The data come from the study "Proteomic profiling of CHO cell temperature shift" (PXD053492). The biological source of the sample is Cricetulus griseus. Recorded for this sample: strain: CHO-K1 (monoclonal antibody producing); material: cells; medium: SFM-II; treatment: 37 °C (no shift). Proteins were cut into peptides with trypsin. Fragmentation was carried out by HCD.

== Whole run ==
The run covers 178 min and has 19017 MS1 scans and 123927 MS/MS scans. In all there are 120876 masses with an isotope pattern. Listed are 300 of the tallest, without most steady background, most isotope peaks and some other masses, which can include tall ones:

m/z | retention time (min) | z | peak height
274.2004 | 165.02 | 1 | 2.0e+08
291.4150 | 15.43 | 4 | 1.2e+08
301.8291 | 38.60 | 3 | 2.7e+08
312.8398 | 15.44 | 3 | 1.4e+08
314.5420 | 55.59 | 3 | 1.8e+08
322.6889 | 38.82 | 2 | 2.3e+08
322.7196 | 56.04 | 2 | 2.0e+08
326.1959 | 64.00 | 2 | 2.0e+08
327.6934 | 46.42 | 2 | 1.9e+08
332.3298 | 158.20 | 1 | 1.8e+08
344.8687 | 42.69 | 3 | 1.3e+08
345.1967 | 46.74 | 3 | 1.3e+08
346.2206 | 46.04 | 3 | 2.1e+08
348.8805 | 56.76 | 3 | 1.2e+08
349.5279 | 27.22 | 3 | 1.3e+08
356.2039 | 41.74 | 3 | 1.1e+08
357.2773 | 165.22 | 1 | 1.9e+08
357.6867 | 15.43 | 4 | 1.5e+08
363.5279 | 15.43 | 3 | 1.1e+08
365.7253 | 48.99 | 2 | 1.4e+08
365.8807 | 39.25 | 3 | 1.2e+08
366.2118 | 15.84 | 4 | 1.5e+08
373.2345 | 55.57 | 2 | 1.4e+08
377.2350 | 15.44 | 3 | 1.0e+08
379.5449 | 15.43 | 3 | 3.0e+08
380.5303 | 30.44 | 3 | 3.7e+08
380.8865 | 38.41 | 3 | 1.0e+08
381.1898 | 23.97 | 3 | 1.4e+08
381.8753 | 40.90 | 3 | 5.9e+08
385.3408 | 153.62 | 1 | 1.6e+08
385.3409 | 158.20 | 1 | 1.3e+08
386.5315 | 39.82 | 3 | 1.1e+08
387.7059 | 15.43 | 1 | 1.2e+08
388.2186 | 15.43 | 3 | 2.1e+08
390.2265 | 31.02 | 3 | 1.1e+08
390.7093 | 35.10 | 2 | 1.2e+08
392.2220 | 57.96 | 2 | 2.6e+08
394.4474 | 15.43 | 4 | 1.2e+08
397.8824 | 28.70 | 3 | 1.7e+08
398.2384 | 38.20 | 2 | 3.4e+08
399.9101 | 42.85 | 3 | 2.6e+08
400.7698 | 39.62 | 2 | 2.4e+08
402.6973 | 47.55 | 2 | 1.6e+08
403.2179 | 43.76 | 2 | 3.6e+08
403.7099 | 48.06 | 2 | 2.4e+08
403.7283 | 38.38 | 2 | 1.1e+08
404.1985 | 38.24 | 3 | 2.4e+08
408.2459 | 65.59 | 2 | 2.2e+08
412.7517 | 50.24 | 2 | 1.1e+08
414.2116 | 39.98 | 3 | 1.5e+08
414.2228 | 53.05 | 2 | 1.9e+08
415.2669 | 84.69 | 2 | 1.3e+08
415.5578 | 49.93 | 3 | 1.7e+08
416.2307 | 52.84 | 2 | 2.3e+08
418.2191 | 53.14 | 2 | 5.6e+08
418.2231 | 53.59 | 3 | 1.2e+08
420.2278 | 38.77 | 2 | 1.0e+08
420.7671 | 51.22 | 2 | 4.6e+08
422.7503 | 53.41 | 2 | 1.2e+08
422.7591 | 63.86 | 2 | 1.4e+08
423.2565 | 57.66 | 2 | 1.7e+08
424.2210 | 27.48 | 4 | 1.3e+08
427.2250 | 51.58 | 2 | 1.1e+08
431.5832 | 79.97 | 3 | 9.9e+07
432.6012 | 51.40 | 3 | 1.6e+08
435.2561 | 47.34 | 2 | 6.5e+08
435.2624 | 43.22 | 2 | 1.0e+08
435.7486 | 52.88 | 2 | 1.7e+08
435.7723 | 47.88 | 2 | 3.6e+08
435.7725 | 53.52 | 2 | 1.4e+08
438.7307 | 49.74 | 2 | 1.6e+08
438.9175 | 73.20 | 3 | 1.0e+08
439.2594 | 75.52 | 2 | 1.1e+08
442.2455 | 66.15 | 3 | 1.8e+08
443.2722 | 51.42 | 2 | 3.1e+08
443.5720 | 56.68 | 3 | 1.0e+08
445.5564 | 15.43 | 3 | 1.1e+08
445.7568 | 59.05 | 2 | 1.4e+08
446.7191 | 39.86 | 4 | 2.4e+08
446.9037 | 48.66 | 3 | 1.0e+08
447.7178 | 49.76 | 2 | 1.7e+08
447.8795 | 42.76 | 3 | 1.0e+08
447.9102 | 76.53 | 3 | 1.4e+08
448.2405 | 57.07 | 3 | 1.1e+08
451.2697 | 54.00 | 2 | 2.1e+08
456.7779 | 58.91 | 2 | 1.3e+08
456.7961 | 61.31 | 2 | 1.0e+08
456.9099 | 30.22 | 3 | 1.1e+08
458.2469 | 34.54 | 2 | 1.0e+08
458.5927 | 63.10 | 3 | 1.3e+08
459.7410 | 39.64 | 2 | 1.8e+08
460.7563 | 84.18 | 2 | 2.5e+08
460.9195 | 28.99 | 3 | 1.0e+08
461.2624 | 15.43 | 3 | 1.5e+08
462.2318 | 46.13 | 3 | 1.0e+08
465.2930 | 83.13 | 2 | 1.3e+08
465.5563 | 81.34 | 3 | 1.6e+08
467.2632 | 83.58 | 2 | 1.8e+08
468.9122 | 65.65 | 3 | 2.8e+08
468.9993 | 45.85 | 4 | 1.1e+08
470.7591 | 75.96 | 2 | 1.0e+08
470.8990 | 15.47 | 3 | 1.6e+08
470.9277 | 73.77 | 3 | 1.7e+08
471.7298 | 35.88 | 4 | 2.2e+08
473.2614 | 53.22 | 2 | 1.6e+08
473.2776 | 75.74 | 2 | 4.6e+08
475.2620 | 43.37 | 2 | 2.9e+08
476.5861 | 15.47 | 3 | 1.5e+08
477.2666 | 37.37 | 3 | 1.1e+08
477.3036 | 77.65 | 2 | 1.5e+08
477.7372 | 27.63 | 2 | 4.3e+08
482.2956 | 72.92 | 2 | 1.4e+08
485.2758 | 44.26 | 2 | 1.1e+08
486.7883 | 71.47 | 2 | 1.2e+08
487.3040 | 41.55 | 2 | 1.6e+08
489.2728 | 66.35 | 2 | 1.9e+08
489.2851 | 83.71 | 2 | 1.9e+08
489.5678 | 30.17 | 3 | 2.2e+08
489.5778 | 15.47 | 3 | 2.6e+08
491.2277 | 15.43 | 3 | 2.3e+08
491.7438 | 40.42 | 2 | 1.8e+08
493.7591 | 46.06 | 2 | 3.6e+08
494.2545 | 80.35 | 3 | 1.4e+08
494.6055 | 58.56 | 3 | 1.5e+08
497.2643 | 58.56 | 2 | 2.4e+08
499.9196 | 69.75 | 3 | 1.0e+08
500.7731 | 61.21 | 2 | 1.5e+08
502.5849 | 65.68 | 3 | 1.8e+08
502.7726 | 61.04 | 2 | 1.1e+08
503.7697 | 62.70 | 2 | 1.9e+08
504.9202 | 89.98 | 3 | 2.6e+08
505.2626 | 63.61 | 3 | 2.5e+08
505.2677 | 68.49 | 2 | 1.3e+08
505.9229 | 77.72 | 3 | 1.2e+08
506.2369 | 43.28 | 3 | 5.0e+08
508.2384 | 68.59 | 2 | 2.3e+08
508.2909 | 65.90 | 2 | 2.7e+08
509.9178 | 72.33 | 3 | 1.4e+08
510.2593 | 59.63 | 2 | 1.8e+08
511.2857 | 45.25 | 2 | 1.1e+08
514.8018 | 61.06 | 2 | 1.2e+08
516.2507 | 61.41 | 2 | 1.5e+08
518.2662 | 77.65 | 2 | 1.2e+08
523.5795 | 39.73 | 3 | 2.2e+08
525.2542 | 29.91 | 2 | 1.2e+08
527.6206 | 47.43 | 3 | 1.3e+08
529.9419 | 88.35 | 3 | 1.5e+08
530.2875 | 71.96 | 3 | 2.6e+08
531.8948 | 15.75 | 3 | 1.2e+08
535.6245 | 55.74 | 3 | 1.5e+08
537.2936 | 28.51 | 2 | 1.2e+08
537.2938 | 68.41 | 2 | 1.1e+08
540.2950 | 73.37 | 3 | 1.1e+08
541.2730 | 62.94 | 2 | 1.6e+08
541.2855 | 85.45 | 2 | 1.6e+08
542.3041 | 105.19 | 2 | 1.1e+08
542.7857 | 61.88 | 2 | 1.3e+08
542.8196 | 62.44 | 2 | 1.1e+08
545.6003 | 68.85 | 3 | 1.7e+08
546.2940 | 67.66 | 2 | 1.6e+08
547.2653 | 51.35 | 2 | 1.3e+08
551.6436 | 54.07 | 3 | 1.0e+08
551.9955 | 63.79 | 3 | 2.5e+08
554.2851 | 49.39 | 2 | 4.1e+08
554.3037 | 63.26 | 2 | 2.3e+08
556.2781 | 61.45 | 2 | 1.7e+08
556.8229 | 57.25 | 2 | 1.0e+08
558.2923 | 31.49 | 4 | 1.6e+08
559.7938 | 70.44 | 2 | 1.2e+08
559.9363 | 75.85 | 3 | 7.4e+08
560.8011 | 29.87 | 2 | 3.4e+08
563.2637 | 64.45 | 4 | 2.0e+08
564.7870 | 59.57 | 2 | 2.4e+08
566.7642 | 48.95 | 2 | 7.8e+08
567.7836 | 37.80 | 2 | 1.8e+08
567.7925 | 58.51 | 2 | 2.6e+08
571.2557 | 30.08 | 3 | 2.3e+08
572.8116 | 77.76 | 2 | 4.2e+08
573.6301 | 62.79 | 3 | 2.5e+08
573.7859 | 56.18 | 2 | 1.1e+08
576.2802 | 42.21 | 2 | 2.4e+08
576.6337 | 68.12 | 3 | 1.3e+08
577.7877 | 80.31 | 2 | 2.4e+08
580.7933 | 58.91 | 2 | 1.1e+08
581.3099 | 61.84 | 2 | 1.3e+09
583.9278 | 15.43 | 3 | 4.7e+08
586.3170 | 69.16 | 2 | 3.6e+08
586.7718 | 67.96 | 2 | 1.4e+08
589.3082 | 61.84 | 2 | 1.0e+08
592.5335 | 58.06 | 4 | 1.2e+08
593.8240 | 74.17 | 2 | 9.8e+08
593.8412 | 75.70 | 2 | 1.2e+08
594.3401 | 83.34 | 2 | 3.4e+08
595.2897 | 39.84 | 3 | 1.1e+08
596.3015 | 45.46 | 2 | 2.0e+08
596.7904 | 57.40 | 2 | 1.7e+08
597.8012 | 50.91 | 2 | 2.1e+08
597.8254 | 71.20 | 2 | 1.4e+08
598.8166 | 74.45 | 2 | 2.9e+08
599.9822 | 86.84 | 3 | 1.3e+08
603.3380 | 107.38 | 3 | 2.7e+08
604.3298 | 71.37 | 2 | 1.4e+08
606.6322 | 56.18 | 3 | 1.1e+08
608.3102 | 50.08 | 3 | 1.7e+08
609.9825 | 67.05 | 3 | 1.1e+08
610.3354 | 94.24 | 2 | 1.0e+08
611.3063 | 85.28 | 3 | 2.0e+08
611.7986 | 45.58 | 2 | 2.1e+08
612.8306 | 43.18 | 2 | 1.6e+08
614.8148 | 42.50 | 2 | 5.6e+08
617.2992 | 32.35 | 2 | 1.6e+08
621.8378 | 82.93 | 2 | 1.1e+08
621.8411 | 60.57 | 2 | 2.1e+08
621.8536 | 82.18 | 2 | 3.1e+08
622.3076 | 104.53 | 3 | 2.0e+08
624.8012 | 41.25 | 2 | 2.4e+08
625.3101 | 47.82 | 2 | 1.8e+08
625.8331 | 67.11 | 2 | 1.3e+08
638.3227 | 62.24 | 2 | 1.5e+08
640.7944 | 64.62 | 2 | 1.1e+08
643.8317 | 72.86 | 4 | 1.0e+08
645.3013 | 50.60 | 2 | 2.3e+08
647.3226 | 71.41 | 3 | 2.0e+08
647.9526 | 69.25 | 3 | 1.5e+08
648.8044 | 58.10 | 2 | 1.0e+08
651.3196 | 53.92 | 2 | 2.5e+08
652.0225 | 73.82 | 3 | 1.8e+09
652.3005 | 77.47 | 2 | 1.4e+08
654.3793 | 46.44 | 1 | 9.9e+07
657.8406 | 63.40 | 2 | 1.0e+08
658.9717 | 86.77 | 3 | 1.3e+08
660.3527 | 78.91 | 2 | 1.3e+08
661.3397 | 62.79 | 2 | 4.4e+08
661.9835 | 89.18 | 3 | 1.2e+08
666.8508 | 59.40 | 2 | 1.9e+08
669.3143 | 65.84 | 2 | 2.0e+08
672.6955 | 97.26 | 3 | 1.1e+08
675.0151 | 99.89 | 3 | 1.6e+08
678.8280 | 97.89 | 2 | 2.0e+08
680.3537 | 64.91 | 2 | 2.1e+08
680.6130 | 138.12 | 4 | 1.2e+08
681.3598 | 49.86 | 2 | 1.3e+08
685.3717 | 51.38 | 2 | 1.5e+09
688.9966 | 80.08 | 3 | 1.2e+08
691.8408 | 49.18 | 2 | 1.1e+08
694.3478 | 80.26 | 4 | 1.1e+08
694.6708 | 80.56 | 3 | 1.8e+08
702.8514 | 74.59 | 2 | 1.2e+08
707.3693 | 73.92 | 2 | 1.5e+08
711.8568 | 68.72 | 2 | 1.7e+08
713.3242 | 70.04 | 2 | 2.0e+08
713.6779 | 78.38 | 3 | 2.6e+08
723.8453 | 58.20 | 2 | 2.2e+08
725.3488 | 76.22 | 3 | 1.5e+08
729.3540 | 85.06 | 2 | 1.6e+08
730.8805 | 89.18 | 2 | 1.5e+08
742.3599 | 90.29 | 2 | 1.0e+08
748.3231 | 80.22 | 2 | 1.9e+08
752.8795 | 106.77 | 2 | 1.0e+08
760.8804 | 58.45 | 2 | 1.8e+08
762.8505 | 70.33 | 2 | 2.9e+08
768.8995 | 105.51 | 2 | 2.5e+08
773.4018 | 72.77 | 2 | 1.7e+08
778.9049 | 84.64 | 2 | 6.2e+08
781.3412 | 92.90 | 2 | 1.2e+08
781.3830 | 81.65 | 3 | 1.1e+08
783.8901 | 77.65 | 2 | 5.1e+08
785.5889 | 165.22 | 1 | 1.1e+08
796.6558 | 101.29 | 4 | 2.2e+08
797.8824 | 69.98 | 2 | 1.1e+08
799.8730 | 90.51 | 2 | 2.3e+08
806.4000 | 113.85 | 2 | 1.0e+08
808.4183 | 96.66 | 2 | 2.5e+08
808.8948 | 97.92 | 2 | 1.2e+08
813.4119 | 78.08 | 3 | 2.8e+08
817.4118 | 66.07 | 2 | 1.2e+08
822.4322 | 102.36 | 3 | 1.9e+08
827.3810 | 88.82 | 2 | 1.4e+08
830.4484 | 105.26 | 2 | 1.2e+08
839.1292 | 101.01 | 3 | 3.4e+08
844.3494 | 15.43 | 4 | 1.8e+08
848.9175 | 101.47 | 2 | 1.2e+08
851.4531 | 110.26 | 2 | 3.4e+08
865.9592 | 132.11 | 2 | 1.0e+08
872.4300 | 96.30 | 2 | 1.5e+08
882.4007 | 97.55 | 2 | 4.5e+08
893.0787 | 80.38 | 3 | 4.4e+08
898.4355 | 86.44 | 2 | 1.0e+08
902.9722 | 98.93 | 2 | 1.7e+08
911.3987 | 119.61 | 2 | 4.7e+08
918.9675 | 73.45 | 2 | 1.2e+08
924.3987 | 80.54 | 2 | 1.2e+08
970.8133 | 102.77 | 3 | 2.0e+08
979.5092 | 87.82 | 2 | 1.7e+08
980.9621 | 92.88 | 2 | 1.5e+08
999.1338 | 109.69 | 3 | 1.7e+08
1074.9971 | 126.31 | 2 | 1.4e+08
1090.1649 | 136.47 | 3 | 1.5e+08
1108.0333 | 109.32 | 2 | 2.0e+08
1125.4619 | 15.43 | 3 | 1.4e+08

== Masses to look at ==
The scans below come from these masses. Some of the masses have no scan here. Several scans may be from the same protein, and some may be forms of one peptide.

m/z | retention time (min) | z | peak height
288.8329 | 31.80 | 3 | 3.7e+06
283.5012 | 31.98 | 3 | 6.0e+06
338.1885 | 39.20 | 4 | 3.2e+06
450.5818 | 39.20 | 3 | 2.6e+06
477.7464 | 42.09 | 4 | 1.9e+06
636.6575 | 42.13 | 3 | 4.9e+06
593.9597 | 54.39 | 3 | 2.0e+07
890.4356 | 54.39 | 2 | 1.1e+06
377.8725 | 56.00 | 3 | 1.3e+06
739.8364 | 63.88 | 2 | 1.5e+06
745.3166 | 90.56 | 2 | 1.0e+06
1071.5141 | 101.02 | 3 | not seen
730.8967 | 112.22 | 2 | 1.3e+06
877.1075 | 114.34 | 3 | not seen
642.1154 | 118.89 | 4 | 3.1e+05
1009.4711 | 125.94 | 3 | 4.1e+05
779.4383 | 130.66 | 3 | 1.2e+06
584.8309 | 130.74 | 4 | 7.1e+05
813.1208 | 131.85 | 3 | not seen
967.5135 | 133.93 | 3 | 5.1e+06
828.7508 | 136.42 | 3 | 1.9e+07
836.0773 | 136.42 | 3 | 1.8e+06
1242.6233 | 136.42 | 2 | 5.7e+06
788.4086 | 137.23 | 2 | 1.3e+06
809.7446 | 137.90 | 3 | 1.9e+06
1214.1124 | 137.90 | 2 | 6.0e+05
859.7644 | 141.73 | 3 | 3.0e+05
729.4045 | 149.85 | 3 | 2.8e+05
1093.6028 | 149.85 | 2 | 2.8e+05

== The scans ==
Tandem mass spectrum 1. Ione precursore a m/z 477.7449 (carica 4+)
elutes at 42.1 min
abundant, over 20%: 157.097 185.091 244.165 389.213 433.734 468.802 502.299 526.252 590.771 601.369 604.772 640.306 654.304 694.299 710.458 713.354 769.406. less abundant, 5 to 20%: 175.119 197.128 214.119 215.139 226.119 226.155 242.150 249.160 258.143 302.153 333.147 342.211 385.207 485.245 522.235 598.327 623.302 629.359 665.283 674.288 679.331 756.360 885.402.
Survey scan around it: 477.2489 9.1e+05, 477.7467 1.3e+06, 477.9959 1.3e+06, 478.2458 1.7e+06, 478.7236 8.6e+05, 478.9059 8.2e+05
Fragment ions:
502.30 y4
389.21 y3
601.37 y5
604.77 b11++
654.30 b12++
258.14 y2-NH3
342.21 b3
522.24 b10-H2O++
226.12 b2-NH3
674.29 b6
Hits: {"KNVC(cam)GDSDKGFVVINQK": 0.90}
Protein: T-complex protein 1 subunit zeta (Cct6a, G3I2M1)

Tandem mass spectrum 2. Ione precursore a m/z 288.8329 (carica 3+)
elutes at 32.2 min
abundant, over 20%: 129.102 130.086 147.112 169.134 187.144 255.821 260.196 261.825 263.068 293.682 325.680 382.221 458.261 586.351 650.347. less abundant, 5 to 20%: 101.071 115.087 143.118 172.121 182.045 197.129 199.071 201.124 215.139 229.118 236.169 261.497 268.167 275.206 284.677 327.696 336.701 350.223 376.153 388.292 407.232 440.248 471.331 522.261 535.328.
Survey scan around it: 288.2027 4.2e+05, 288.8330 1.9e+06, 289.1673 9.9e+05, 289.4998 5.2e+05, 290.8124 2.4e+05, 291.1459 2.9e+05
Fragment ions:
187.14 a2
129.10 y1-H2O
147.11 y1
325.68 y5++
130.09 y1-NH3
650.35 y5
382.22 y6++
293.68 y5-CH4SO++
263.07 internal DM(ox)
586.35 y5-CH4SO
275.21 y2
229.12 internal LD
535.33 y4
350.22 y6-CH4SO++
376.15 internal LDM(ox)
471.33 y4-CH4SO
236.17 y4-CH4SO++
388.29 y3
197.13 b2-H2O
268.17 y4++
201.12 internal LD-CO
215.14 b2
Hits: {"TLDM(ox)IKK": 0.90}
Protein: Endoplasmin (Hsp90b1, G3HQM6)

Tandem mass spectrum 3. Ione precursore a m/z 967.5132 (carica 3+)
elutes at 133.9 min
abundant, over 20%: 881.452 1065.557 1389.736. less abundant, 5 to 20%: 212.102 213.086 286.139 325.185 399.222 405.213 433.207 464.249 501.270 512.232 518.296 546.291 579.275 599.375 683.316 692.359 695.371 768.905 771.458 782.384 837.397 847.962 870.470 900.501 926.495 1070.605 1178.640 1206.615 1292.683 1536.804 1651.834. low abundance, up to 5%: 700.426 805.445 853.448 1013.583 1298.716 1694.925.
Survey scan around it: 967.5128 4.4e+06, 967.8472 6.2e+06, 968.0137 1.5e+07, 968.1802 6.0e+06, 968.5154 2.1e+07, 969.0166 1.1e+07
Fragment ions:
881.45 b8
1070.61 y10
782.38 b7
599.38 y5
900.50 y8
286.14 internal DLG
847.96 y16++
683.32 b6
512.23 internal PGLED
1206.62 b11
771.46 y7
700.43 y6
1013.58 y9
1298.72 y12
1694.93 y16
Hits: {"MHISDVVVPDLPGLEDLGIEATPLELK": 0.90}
Protein: NADH dehydrogenase [ubiquinone] 1 alpha subcomplex subunit 9, mitochondrial (Ndufa9, G3GUK6)
Looks chimeric with: LGLDFPNLPYLIDGPYK/2 at m/z 968.01, with b4 399.22, y4 464.25, b5 546.29, y5 579.28, y6 692.36, y7 805.45, b8 870.47, y9 1065.56, y10 1178.64, y11 1292.68, y12 1389.74, y13 1536.80, y14 1651.83

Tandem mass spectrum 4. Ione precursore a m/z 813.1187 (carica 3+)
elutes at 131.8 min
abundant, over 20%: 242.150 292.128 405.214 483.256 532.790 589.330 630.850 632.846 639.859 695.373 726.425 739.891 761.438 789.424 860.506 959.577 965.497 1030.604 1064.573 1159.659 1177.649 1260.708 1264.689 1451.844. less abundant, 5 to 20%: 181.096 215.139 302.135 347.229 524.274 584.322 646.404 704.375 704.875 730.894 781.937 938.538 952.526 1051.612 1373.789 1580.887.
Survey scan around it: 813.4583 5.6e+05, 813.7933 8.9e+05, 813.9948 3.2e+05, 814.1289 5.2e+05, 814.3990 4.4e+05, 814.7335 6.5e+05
Fragment ions:
860.51 y8
959.58 y9
532.79 b10++
1030.60 y10
739.89 b14++
1260.71 y12
1064.57 b10
761.44 y7
1159.66 y11
965.50 b9
1177.65 b11
695.37 b13-H2O++
639.86 b12++
589.33 b11++
789.42 b15++
483.26 b9++
630.85 y12++
704.88 b13++ 13C
347.23 y3
730.89 b14-H2O++
524.27 b10-NH3++
704.38 b13++
215.14 internal LT
646.40 y6
302.14 internal TEA
1373.79 y13
Hits: {"TKVHAELADVLTEAVVDSVLSIK": 0.90}
Protein: T-complex protein 1 subunit zeta (Cct6a, G3I2M1)

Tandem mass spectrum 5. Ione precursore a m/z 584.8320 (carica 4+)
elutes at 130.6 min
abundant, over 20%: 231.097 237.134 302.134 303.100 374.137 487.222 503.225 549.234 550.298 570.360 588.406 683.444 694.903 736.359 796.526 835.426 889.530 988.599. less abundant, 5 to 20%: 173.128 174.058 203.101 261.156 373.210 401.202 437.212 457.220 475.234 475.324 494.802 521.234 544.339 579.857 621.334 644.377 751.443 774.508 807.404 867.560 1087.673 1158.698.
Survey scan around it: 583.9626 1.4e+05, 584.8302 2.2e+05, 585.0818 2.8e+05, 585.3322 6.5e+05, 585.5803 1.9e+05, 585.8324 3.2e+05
Fragment ions:
736.36 b7
835.43 b8
988.60 y9
889.53 y8
694.90 y13++
302.13 internal TEA
231.10 internal TE
588.41 y5
550.30 b5
237.13 b2
1087.67 y10
751.44 y14++
1158.70 y11
579.86 y11++
401.20 internal TEAV
475.32 y4
774.51 y7
203.10 internal TE-CO
644.38 y12++
494.80 y9++
621.33 b6
544.34 y10++
437.21 b4
Hits: {"VHAELADVLTEAVVDSVLSIKK": 0.99}
Protein: T-complex protein 1 subunit zeta (Cct6a, G3I2M1)

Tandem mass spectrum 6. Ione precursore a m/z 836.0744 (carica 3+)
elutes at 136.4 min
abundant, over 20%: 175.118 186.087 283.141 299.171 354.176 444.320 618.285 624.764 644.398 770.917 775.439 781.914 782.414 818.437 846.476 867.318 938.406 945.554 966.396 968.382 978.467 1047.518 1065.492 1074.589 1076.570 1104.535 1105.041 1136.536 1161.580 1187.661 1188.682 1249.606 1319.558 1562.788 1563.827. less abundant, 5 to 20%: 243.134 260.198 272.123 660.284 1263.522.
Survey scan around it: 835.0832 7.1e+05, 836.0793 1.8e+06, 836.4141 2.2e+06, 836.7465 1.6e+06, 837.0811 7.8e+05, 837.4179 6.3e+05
Fragment ions:
966.40 b9
846.48 y8
1074.59 y10
186.09 b2
299.17 b3
775.44 y7
945.55 y9
1319.56 b14
644.40 y6
867.32 b8
770.92 y16++
1187.66 y11
354.18 internal PGAGA
283.14 internal PGAG
938.41 a9
444.32 y4
1104.54 y22++
260.20 y2
243.13 internal IE
272.12 internal AEA
Hits: {"NAIDDGC(cam)VVPGAGAIEVAMAEALIK plus a sodium ion in place of a proton (+21.982 Da), site not determined": 0.90}
Protein: T-complex protein 1 subunit zeta (Cct6a, G3I2M1)

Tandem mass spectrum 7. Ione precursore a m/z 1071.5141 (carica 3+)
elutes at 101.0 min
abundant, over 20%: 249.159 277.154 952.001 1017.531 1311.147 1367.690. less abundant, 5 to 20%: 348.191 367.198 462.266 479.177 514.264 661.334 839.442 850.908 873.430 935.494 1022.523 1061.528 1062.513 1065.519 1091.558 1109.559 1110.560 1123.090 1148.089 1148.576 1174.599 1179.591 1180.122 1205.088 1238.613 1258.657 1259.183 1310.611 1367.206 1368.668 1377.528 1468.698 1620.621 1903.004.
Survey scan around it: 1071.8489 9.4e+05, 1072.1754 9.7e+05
Fragment ions:
952.00 y19++
1311.15 y25++
249.16 a2
1017.53 y20++
277.15 b2
1061.53 y10
873.43 y8
1174.60 y11
1368.67 y26++
1468.70 y28++
462.27 y4
348.19 b3
1065.52 parent-H2O+++
1903.00 y19
1148.09 y22++
839.44 y16++
479.18 internal YAED
1205.09 y23++
Hits: {"IYAEDPDNNFMPGAGPLVHLSTPQADVSTR": 0.90}
Protein: Methylcrotonoyl-CoA carboxylase subunit alpha, mitochondrial (Mccc1, A0A9J7F194)

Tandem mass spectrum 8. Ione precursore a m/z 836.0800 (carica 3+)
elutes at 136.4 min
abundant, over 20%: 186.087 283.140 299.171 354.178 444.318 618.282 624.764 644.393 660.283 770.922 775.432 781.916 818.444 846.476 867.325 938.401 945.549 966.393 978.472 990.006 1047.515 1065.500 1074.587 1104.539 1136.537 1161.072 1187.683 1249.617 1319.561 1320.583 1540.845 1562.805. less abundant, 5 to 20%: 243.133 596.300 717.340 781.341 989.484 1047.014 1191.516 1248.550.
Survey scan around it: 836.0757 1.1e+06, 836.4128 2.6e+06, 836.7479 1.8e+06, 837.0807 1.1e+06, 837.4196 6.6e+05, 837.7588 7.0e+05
The same precursor as scan 6 and at about the same time. Recurring here: scan 6's y6, y7, y8, y9, y10, y11, y16++ and y22++.
Fragment ions:
966.39 b9
846.48 y8
1074.59 y10
945.55 y9
186.09 b2
1104.54 y22++
1319.56 b14
299.17 b3
775.43 y7
770.92 y16++
644.39 y6
1047.52 y21++ 13C
1187.68 y11
1161.07 y23++
867.33 b8
283.14 internal PGAG
938.40 a9
354.18 internal PGAGA
1540.85 y16
444.32 y4
243.13 internal IE
1191.52 b12
1047.01 y21++
1248.55 b13
Hits: {"NAIDDGC(cam)VVPGAGAIEVAMAEALIK with a sodium ion in place of a proton (+21.982 Da); the site is not settled": 0.90}
Protein: T-complex protein 1 subunit zeta (Cct6a, G3I2M1)

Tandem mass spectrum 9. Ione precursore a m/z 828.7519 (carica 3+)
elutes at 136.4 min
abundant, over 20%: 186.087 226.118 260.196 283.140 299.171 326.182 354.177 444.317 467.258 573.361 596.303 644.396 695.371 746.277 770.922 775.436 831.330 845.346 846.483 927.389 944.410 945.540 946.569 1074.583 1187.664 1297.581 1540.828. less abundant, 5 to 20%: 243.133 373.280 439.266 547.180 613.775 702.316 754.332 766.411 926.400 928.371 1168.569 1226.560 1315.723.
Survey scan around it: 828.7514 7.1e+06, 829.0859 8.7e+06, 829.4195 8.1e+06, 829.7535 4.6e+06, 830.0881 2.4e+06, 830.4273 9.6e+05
Relative to scan 6, this peptide measures about 21.97 Da lighter. Recurring here: that scan's y2, y4, y6, y7, y9, y10, y11 and y16++. Shifted by that mass: that scan's b8 to 845.35, b9 to 944.41, b14 to 1297.58.
Fragment ions:
944.41 b9
1074.58 y10
770.92 y16++
775.44 y7
354.18 internal PGAGA
945.54 y9
283.14 internal PGAG
644.40 y6
1540.83 y16
845.35 b8
1187.66 y11
1297.58 b14
299.17 b3
927.39 b9-NH3
226.12 internal PGA
186.09 b2
573.36 y5
467.26 internal PGAGAI
444.32 y4
260.20 y2
746.28 b7
243.13 internal IE
926.40 b9-H2O
1315.72 y13
373.28 y3
Hits: {"NAIDDGC(cam)VVPGAGAIEVAMAEALIK": 0.99}
Protein: T-complex protein 1 subunit zeta (Cct6a, G3I2M1)

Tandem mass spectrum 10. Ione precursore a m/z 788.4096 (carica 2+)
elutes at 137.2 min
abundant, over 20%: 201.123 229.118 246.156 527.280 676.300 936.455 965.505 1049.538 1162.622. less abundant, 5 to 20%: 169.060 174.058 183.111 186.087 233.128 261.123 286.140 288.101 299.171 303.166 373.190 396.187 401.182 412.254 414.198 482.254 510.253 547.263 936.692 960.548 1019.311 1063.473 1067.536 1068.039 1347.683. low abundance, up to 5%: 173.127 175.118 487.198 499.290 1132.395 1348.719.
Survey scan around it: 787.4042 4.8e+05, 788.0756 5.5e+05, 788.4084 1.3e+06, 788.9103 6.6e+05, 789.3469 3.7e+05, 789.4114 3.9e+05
Fragment ions:
936.46 y7
1049.54 y8
1162.62 y9
201.12 a2
246.16 y2
527.28 b5
229.12 b2
676.30 y5
414.20 b4
186.09 internal GQ
299.17 internal LGQ
1347.68 y11
547.26 y4
286.14 b3
412.25 internal LGQL
510.25 b5-NH3
396.19 b4-H2O
175.12 y1
Hits: {"DLGQLIFLEWDAR": 0.99}
Protein: NADH dehydrogenase [ubiquinone] 1 alpha subcomplex subunit 9, mitochondrial (Ndufa9, G3GUK6)

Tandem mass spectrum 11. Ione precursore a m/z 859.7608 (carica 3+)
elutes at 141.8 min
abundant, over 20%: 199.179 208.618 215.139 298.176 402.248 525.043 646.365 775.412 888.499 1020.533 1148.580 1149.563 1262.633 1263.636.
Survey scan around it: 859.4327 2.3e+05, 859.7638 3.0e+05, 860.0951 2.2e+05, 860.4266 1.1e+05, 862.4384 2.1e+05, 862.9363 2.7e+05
Fragment ions:
1263.64 y10 13C
1262.63 y10
888.50 y7
775.41 y6
646.37 y5
402.25 y3
1148.58 y9
215.14 internal IT
Hits: {"NTQESNAELITLNEMIEMLINR as its M+1 isotope": 0.85}
Protein: Centromere protein K-like protein (H671_2g5682, A0A061IIN0)

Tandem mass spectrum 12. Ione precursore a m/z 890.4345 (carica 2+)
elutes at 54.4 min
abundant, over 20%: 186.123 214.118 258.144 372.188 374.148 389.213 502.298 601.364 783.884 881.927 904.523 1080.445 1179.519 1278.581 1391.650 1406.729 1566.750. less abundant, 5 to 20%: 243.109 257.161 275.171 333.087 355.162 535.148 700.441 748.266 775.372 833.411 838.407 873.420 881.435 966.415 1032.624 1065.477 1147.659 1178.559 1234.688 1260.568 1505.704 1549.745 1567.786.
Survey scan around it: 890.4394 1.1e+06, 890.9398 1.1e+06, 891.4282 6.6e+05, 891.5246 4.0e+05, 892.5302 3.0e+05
Against scan 1, the neutral mass is about 128.10 Da lighter. Shared peaks include that scan's y3, y4 and y5. Moved by the same mass: that scan's b3 to 214.12 (b2 here).
Fragment ions:
186.12 a2
783.88 y14++
389.21 y3
881.93 parent-NH3++
502.30 y4
1566.75 y14
1278.58 b12
1406.73 y13
601.36 y5
1179.52 b11
214.12 b2
904.52 y8
372.19 y3-NH3
1391.65 b13
1080.45 b10
258.14 y2-NH3
374.15 b3
833.41 y15++
1505.70 b14
275.17 y2
1032.62 y9
881.44 parent-H2O++
257.16 y2-H2O
1234.69 y11
333.09 internal C(cam)GD
700.44 y6
243.11 internal NQ
1147.66 y10
1260.57 b12-H2O
775.37 y14-NH3++
1549.75 y14-NH3
748.27 b7
Hits: {"NVC(cam)GDSDKGFVVINQK": 0.99}
Protein: T-complex protein 1 subunit zeta (Cct6a, G3I2M1)

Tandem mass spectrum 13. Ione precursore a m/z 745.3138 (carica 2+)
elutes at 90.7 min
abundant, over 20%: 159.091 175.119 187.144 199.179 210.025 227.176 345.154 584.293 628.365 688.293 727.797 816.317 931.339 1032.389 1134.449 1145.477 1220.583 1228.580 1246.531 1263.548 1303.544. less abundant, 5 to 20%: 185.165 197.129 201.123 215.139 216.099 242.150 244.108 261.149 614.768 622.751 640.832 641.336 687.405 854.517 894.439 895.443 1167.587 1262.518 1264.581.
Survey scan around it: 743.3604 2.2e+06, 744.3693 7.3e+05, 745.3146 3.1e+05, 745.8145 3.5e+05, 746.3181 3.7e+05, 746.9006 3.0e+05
Fragment ions: none
Hits: no reliable match

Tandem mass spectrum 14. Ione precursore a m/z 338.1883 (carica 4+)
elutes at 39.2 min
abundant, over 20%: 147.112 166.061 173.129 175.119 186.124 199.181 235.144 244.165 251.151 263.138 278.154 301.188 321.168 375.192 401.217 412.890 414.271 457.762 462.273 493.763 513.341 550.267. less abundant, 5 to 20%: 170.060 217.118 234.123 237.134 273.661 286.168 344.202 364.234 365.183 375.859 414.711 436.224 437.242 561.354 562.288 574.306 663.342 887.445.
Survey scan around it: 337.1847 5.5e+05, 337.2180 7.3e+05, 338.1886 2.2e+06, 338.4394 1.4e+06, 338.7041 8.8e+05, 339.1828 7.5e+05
Fragment ions:
147.11 y1
375.19 y10+++
550.27 y5
199.18 a2
412.89 y11+++
278.15 y2
457.76 b8++
493.76 y9++
344.20 b6++
663.34 y6
365.18 y3
436.22 y4
562.29 y10++
364.23 b3
887.45 y8
Hits: {"LIHVSHLNASMK": 0.99}
Protein: NADH dehydrogenase [ubiquinone] 1 alpha subcomplex subunit 9, mitochondrial (Ndufa9, G3GUK6)

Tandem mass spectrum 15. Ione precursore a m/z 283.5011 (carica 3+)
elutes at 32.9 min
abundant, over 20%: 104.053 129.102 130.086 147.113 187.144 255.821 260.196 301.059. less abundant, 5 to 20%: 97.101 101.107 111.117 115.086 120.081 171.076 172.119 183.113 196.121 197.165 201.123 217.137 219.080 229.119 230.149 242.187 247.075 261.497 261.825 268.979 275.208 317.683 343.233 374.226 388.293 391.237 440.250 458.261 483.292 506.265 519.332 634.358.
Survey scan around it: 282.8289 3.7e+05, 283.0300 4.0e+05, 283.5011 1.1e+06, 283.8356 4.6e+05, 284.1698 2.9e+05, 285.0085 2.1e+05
Fragment ions:
129.10 y1-H2O
147.11 y1
104.05 M immonium
260.20 y2
130.09 y1-NH3
458.26 b4
391.24 y3
219.08 internal DM-CO
343.23 b3
230.15 b2
506.27 y4
247.08 internal DM
101.11 a1
229.12 internal LD
172.12 b3++
196.12 y3++
242.19 y2-H2O
201.12 internal LD-CO
440.25 b4-H2O
Hits: {"KTLDMIK": 0.55, "TIKDMLK": 0.15}
The evidence is split between these peptides.
Protein: Endoplasmin (Hsp90b1, G3HQM6), if the peptide is right

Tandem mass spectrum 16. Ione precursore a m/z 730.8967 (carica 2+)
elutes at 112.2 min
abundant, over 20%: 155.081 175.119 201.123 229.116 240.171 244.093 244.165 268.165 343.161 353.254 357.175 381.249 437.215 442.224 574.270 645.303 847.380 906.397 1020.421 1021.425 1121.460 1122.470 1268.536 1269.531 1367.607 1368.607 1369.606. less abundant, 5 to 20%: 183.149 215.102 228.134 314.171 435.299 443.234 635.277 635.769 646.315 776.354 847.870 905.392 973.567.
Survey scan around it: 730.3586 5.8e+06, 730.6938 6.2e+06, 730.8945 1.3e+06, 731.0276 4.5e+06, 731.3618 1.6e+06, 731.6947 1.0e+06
Fragment ions:
244.17 y2
201.12 a2
357.18 b3
229.12 b2
973.57 y8
635.28 b5
Hits: {"VEQMFQILLDPK": 0.90}
Protein: Protein unc-45 homolog A (Unc45a, A0A9J7FQL1)
Looks chimeric with: GPLLVQDVVFTDEMAHFDR/3 at m/z 730.36, with b2 155.08, y1 175.12, b3 268.17, b4 381.25, y3 437.22, y4 574.27, y5 645.30, y7 905.39, y8 1020.42, y9 1121.46, y10 1268.54, y11 1367.61

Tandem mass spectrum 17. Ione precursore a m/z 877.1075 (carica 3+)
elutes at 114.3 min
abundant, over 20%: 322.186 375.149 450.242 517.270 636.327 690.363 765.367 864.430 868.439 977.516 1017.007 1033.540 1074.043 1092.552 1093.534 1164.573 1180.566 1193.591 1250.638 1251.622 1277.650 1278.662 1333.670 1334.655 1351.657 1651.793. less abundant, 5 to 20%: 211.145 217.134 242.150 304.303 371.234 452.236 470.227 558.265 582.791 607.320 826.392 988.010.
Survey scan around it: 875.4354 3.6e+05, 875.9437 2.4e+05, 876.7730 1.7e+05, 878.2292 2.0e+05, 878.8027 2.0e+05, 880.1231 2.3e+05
Fragment ions:
765.37 y5
864.43 y6
1164.57 b10
1033.54 b9
636.33 y4
1250.64 y10
1278.66 b11 13C
1351.66 y11
1277.65 b11
977.52 y7
1092.55 y8
1193.59 y9
1333.67 y11-H2O
375.15 internal TGTD
322.19 y2
517.27 b9++
1651.79 b15
1334.66 y11-NH3
450.24 y3
607.32 b5
826.39 b15++
242.15 b2
988.01 b18-H2O++
582.79 b10++
Hits: {"LQVEHPVTEMITGTDLVEWQFR as its M+1 isotope": 0.99}
Protein: Methylcrotonoyl-CoA carboxylase subunit alpha, mitochondrial (Mccc1, A0A9J7F194)

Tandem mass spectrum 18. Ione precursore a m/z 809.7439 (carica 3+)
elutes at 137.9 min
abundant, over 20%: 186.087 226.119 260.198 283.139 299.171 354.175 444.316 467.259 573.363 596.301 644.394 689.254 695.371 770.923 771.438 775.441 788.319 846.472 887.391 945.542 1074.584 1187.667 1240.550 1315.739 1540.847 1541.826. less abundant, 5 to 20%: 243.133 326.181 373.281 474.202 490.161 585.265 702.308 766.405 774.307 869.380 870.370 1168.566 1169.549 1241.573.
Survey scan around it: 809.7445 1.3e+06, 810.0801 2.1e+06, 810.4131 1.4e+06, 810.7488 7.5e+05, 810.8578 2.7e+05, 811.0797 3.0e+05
Relative to scan 9, this peptide measures about 57.02 Da lighter. Recurring here: scan 9's y6, y7, y9, y10, y11, y13, y16 and y16++. Shifted by that mass: that scan's b7 to 689.25, b8 to 788.32, b9 to 887.39, b14 to 1240.55.
Fragment ions:
1074.58 y10
846.47 y8
770.92 y16++
887.39 b9
945.54 y9
775.44 y7
354.18 internal PGAGA
283.14 internal PGAG
788.32 b8
644.39 y6
299.17 b3
1187.67 y11
1240.55 b14
1540.85 y16
186.09 b2
467.26 internal PGAGAI
573.36 y5
260.20 y2
444.32 y4
689.25 b7
1315.74 y13
226.12 internal PGA
243.13 internal IE
869.38 b9-H2O
870.37 b9-NH3
373.28 y3
Hits: {"NAIDDGCVVPGAGAIEVAMAEALIK": 0.99}
Protein: T-complex protein 1 subunit zeta (Cct6a, G3I2M1)

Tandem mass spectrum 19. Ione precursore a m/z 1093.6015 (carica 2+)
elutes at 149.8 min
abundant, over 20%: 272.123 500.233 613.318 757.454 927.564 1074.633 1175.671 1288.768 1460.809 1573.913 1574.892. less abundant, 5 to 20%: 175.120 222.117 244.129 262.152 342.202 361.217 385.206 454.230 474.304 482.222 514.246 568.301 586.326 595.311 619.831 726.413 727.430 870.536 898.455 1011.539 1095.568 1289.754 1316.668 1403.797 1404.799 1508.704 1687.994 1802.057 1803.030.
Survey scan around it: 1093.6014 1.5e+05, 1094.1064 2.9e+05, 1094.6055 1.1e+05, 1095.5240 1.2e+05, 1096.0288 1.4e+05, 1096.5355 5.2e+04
Fragment ions:
757.45 y7
1460.81 y14
1175.67 y11
927.56 y9
1573.91 y15
1074.63 y10
500.23 b5
272.12 b3
613.32 b6
1288.77 y12
474.30 y4
482.22 b5-H2O
1404.80 y13 13C
726.41 b7
385.21 b4
1403.80 y13
595.31 b6-H2O
361.22 y3
262.15 y2
870.54 y8
898.46 b9
175.12 y1
1316.67 b13
1011.54 b10
244.13 a3
342.20 internal LDI
Hits: {"DGVLDILGDLTFGIPSVIVSR": 0.99}
Protein: Carboxylic ester hydrolase (LOC100769145, A0A9J7FJ68)

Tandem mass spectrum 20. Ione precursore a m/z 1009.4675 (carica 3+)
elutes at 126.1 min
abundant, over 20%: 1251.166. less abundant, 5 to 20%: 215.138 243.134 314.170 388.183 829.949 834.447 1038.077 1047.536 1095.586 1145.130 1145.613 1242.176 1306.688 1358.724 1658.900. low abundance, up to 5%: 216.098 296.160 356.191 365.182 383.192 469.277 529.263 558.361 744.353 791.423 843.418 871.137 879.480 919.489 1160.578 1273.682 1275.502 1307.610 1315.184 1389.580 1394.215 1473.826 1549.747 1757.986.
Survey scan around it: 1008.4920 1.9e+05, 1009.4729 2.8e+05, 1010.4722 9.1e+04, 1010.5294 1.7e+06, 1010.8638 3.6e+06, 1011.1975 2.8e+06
Fragment ions:
791.42 y7
296.16 y5++
1275.50 b10
919.49 y8
Hits: {"NMHLQDEDYEIMQFAIQQSLLESSR as its M+1 isotope": 0.50}
Protein: Ankyrin repeat domain-containing protein 13A (H671_4g13280, A0A061I0U5), if the peptide is right

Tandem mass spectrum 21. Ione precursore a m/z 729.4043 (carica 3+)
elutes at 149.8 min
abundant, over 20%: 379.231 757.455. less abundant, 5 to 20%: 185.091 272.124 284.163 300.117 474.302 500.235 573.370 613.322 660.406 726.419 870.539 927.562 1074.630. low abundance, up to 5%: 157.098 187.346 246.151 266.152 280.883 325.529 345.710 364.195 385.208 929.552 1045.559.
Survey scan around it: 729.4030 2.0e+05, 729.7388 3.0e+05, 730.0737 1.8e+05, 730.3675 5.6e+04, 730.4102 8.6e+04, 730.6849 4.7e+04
The same neutral mass as scan 19, in a different charge state and at about the same time. Shared peaks include that scan's b4, b5, b6, y4, y7, y8, y9 and y10.
Fragment ions:
757.46 y7
379.23 y7++
660.41 y6
272.12 b3
927.56 y9
474.30 y4
1074.63 y10
613.32 b6
284.16 internal PSV
500.24 b5
573.37 y5
870.54 y8
185.09 internal PS
266.15 internal PSV-H2O
157.10 internal GV
385.21 b4
Hits: {"DGVLDILGDLTFGIPSVIVSR": 0.99}
Protein: Carboxylic ester hydrolase (LOC100769145, A0A9J7FJ68)

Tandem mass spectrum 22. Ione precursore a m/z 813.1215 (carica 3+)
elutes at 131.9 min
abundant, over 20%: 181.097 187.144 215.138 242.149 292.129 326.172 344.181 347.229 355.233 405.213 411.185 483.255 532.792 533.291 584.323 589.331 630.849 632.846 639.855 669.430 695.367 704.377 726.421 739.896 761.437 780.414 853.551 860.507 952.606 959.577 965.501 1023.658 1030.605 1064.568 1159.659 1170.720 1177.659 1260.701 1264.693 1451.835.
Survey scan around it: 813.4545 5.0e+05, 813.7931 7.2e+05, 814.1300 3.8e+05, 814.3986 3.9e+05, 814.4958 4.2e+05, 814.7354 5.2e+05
Same precursor as scan 4 and at about the same time. The peaks in common include that scan's y3, y7, y8, y9, y10, y11, y12 and y12++.
Fragment ions:
860.51 y8
761.44 y7
959.58 y9
1030.61 y10
1064.57 b10
965.50 b9
739.90 b14++
695.37 b13-H2O++
532.79 b10++
1159.66 y11
704.38 b13++
483.26 b9++
1260.70 y12
215.14 internal LT
187.14 internal LT-CO
1177.66 b11
344.18 internal LTE
347.23 y3
326.17 internal LTE-H2O
630.85 y12++
589.33 b11++
639.86 b12++
780.41 b15-H2O++
Hits: {"TKVHAELADVLTEAVVDSVLSIK": 0.90}
Protein: T-complex protein 1 subunit zeta (Cct6a, G3I2M1)

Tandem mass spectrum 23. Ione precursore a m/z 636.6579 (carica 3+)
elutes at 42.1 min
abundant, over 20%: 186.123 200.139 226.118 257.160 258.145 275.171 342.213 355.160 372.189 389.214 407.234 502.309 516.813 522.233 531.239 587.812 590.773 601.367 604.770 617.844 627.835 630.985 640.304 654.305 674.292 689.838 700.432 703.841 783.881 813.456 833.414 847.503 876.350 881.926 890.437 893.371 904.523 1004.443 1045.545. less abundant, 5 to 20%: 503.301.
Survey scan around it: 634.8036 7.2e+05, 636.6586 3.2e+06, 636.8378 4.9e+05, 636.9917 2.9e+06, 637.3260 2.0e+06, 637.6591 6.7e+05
Same neutral mass as scan 1, in a different charge state and at about the same time. Recurring here: that scan's b3, b6, b11++, b12++, y3 and y5.
Fragment ions:
904.52 y8
601.37 y5
876.35 b8
630.99 parent-NH3+++
783.88 y14++
389.21 y3
700.43 y6
890.44 y16++
703.84 b13++
833.41 y15++
226.12 b2-NH3
654.31 b12++
847.50 y7
674.29 b6
516.81 y9++
604.77 b11++
258.15 y2-NH3
617.84 y11++
522.23 b10-H2O++
342.21 b3
372.19 y3-NH3
531.24 b10++
1004.44 b9
257.16 y2-H2O
186.12 internal KG
881.93 y16-NH3++
275.17 y2
Hits: {"KNVC(cam)GDSDKGFVVINQK": 0.99}
Protein: T-complex protein 1 subunit zeta (Cct6a, G3I2M1)

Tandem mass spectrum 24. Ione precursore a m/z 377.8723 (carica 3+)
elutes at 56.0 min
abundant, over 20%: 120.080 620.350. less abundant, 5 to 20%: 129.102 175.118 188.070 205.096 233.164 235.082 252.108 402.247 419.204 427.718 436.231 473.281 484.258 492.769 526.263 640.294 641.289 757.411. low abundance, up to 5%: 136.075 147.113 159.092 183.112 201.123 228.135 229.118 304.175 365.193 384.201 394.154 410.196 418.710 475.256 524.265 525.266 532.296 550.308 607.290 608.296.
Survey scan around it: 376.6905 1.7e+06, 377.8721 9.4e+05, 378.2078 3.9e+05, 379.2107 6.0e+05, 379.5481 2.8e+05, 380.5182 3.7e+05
Fragment ions:
120.08 F immonium
620.35 y5
473.28 y4
436.23 y7++
233.16 a2
427.72 y7-NH3++
484.26 y8-NH3++
252.11 internal NH
492.77 y8++
175.12 y1
402.25 y3
757.41 y6
365.19 internal LNH
228.14 internal LN
Hits: {"FLNHFANIR": 0.99}
Protein: NADH dehydrogenase [ubiquinone] 1 alpha subcomplex subunit 9, mitochondrial (Ndufa9, G3GUK6)

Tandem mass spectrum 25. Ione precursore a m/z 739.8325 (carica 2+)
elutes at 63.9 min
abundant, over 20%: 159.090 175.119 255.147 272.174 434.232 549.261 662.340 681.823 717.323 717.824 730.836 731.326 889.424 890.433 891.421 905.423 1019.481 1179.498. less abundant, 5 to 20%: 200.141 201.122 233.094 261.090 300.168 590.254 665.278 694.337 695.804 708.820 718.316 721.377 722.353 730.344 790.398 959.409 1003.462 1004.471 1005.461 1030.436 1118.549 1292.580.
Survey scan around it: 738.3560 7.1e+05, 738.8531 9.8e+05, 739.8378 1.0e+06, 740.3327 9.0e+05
Fragment ions:
1179.50 y10
272.17 a2
175.12 y1
1019.48 y9
730.84 parent-H2O++
905.42 y8
549.26 y5
662.34 y6
731.33 parent-NH3++
434.23 y4
159.09 W immonium
790.40 y7
1292.58 y11
300.17 b2
590.25 y10++
Hits: {"WLC(cam)NDQIDASTR": 0.99}
Protein: Protein unc-45 homolog A (Unc45a, A0A9J7FQL1)

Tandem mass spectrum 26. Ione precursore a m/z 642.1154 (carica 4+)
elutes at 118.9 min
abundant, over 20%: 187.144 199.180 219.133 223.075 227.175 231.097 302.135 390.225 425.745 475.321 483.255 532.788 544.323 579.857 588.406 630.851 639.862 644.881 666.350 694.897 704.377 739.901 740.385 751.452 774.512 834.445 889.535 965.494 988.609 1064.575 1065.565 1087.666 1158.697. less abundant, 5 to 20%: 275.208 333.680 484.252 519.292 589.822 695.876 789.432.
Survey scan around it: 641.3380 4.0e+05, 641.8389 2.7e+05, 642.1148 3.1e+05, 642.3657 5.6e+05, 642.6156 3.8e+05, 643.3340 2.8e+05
Relative to scan 22, the neutral mass is about 128.09 Da heavier. The peaks in common include that scan's b9, b9++, b10, b10++, b12++, b13++ and b14++. Shifted by that mass: scan 22's y3 to 475.32 (y4 here), y7 to 889.54 (y8 here), y8 to 988.61 (y9 here), y9 to 1087.67 (y10 here), y10 to 1158.70 (y11 here).
Fragment ions:
889.54 y8
988.61 y9
532.79 b10++
965.49 b9
483.26 b9++
739.90 b14++
1064.58 b10
694.90 y13++
751.45 y14++
302.14 internal TEA
588.41 y5
475.32 y4
1087.67 y10
1158.70 y11
231.10 internal TE
704.38 b13++
630.85 b12-H2O++
579.86 y11++
425.75 b8++
639.86 b12++
774.51 y7
390.23 b7++
666.35 b6
275.21 y2
789.43 b15++
333.68 b6++
695.88 b13-NH3++
Hits: {"TKVHAELADVLTEAVVDSVLSIKK": 0.99}
Protein: T-complex protein 1 subunit zeta (Cct6a, G3I2M1)

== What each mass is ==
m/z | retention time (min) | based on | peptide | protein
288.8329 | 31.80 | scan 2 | TLDM(ox)IKK | Hsp90b1
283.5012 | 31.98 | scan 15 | KTLDMIK (uncertain) | Hsp90b1, if the peptide is right
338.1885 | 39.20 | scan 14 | LIHVSHLNASMK | Ndufa9
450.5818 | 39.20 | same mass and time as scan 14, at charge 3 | LIHVSHLNASMK | Ndufa9
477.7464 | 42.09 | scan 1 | KNVC(cam)GDSDKGFVVINQK | Cct6a
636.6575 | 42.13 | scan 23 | KNVC(cam)GDSDKGFVVINQK | Cct6a
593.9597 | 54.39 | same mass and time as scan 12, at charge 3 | NVC(cam)GDSDKGFVVINQK | Cct6a
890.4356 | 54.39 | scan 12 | NVC(cam)GDSDKGFVVINQK | Cct6a
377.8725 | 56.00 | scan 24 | FLNHFANIR | Ndufa9
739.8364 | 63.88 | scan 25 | WLC(cam)NDQIDASTR | Unc45a
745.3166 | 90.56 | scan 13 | unlabelled | -
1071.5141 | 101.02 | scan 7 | IYAEDPDNNFMPGAGPLVHLSTPQADVSTR | Mccc1
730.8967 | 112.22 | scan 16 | VEQMFQILLDPK | Unc45a
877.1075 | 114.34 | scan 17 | LQVEHPVTEMITGTDLVEWQFR as its M+1 isotope | Mccc1
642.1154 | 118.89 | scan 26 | TKVHAELADVLTEAVVDSVLSIKK | Cct6a
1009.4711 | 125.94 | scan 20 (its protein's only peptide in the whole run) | NMHLQDEDYEIMQFAIQQSLLESSR as its M+1 isotope (uncertain) | Ankyrin repeat domain-containing protein 13A (A0A061I0U5), if the peptide is right (rests on one peptide)
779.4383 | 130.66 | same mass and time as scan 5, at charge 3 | VHAELADVLTEAVVDSVLSIKK | Cct6a
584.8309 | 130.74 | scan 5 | VHAELADVLTEAVVDSVLSIKK | Cct6a
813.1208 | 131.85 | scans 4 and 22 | TKVHAELADVLTEAVVDSVLSIK | Cct6a
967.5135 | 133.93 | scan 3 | MHISDVVVPDLPGLEDLGIEATPLELK | Ndufa9
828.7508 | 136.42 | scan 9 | NAIDDGC(cam)VVPGAGAIEVAMAEALIK | Cct6a
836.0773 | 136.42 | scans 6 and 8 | NAIDDGC(cam)VVPGAGAIEVAMAEALIK and a sodium ion in place of a proton (+21.982 Da), position not fixed by the fragments | Cct6a
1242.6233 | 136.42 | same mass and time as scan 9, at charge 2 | NAIDDGC(cam)VVPGAGAIEVAMAEALIK | Cct6a
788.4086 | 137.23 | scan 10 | DLGQLIFLEWDAR | Ndufa9
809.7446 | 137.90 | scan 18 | NAIDDGCVVPGAGAIEVAMAEALIK | Cct6a
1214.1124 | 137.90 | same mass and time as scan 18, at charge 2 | NAIDDGCVVPGAGAIEVAMAEALIK | Cct6a
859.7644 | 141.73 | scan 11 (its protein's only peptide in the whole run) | NTQESNAELITLNEMIEMLINR as its M+1 isotope | Centromere protein K-like protein (A0A061IIN0) (rests on one peptide)
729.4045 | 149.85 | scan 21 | DGVLDILGDLTFGIPSVIVSR | Carboxylic ester hydrolase (A0A9J7FJ68)
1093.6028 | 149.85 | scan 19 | DGVLDILGDLTFGIPSVIVSR | Carboxylic ester hydrolase (A0A9J7FJ68)

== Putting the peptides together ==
- Scans 1, 4, 5, 6, 8, 9, 12, 18, 22, 23 and 26: 6 peptides of T-complex protein 1 subunit zeta (Cct6a, G3I2M1). These scans cover residues 158-181, 279-295 and 400-424 of its 531 residues.
- Scans 3, 10, 14 and 24: 4 peptides of NADH dehydrogenase [ubiquinone] 1 alpha subcomplex subunit 9, mitochondrial (Ndufa9, G3GUK6). These scans cover residues 99-111, 164-175, 213-221 and 322-348 of its 377 residues.
- Scans 7 and 17: 2 peptides of Methylcrotonoyl-CoA carboxylase subunit alpha, mitochondrial (Mccc1, A0A9J7F194). These scans cover residues 336-357 and 382-411 of its 717 residues.
- Scans 16 and 25: 2 peptides of Protein unc-45 homolog A (Unc45a, A0A9J7FQL1). These scans cover residues 195-206 and 575-586 of its 986 residues.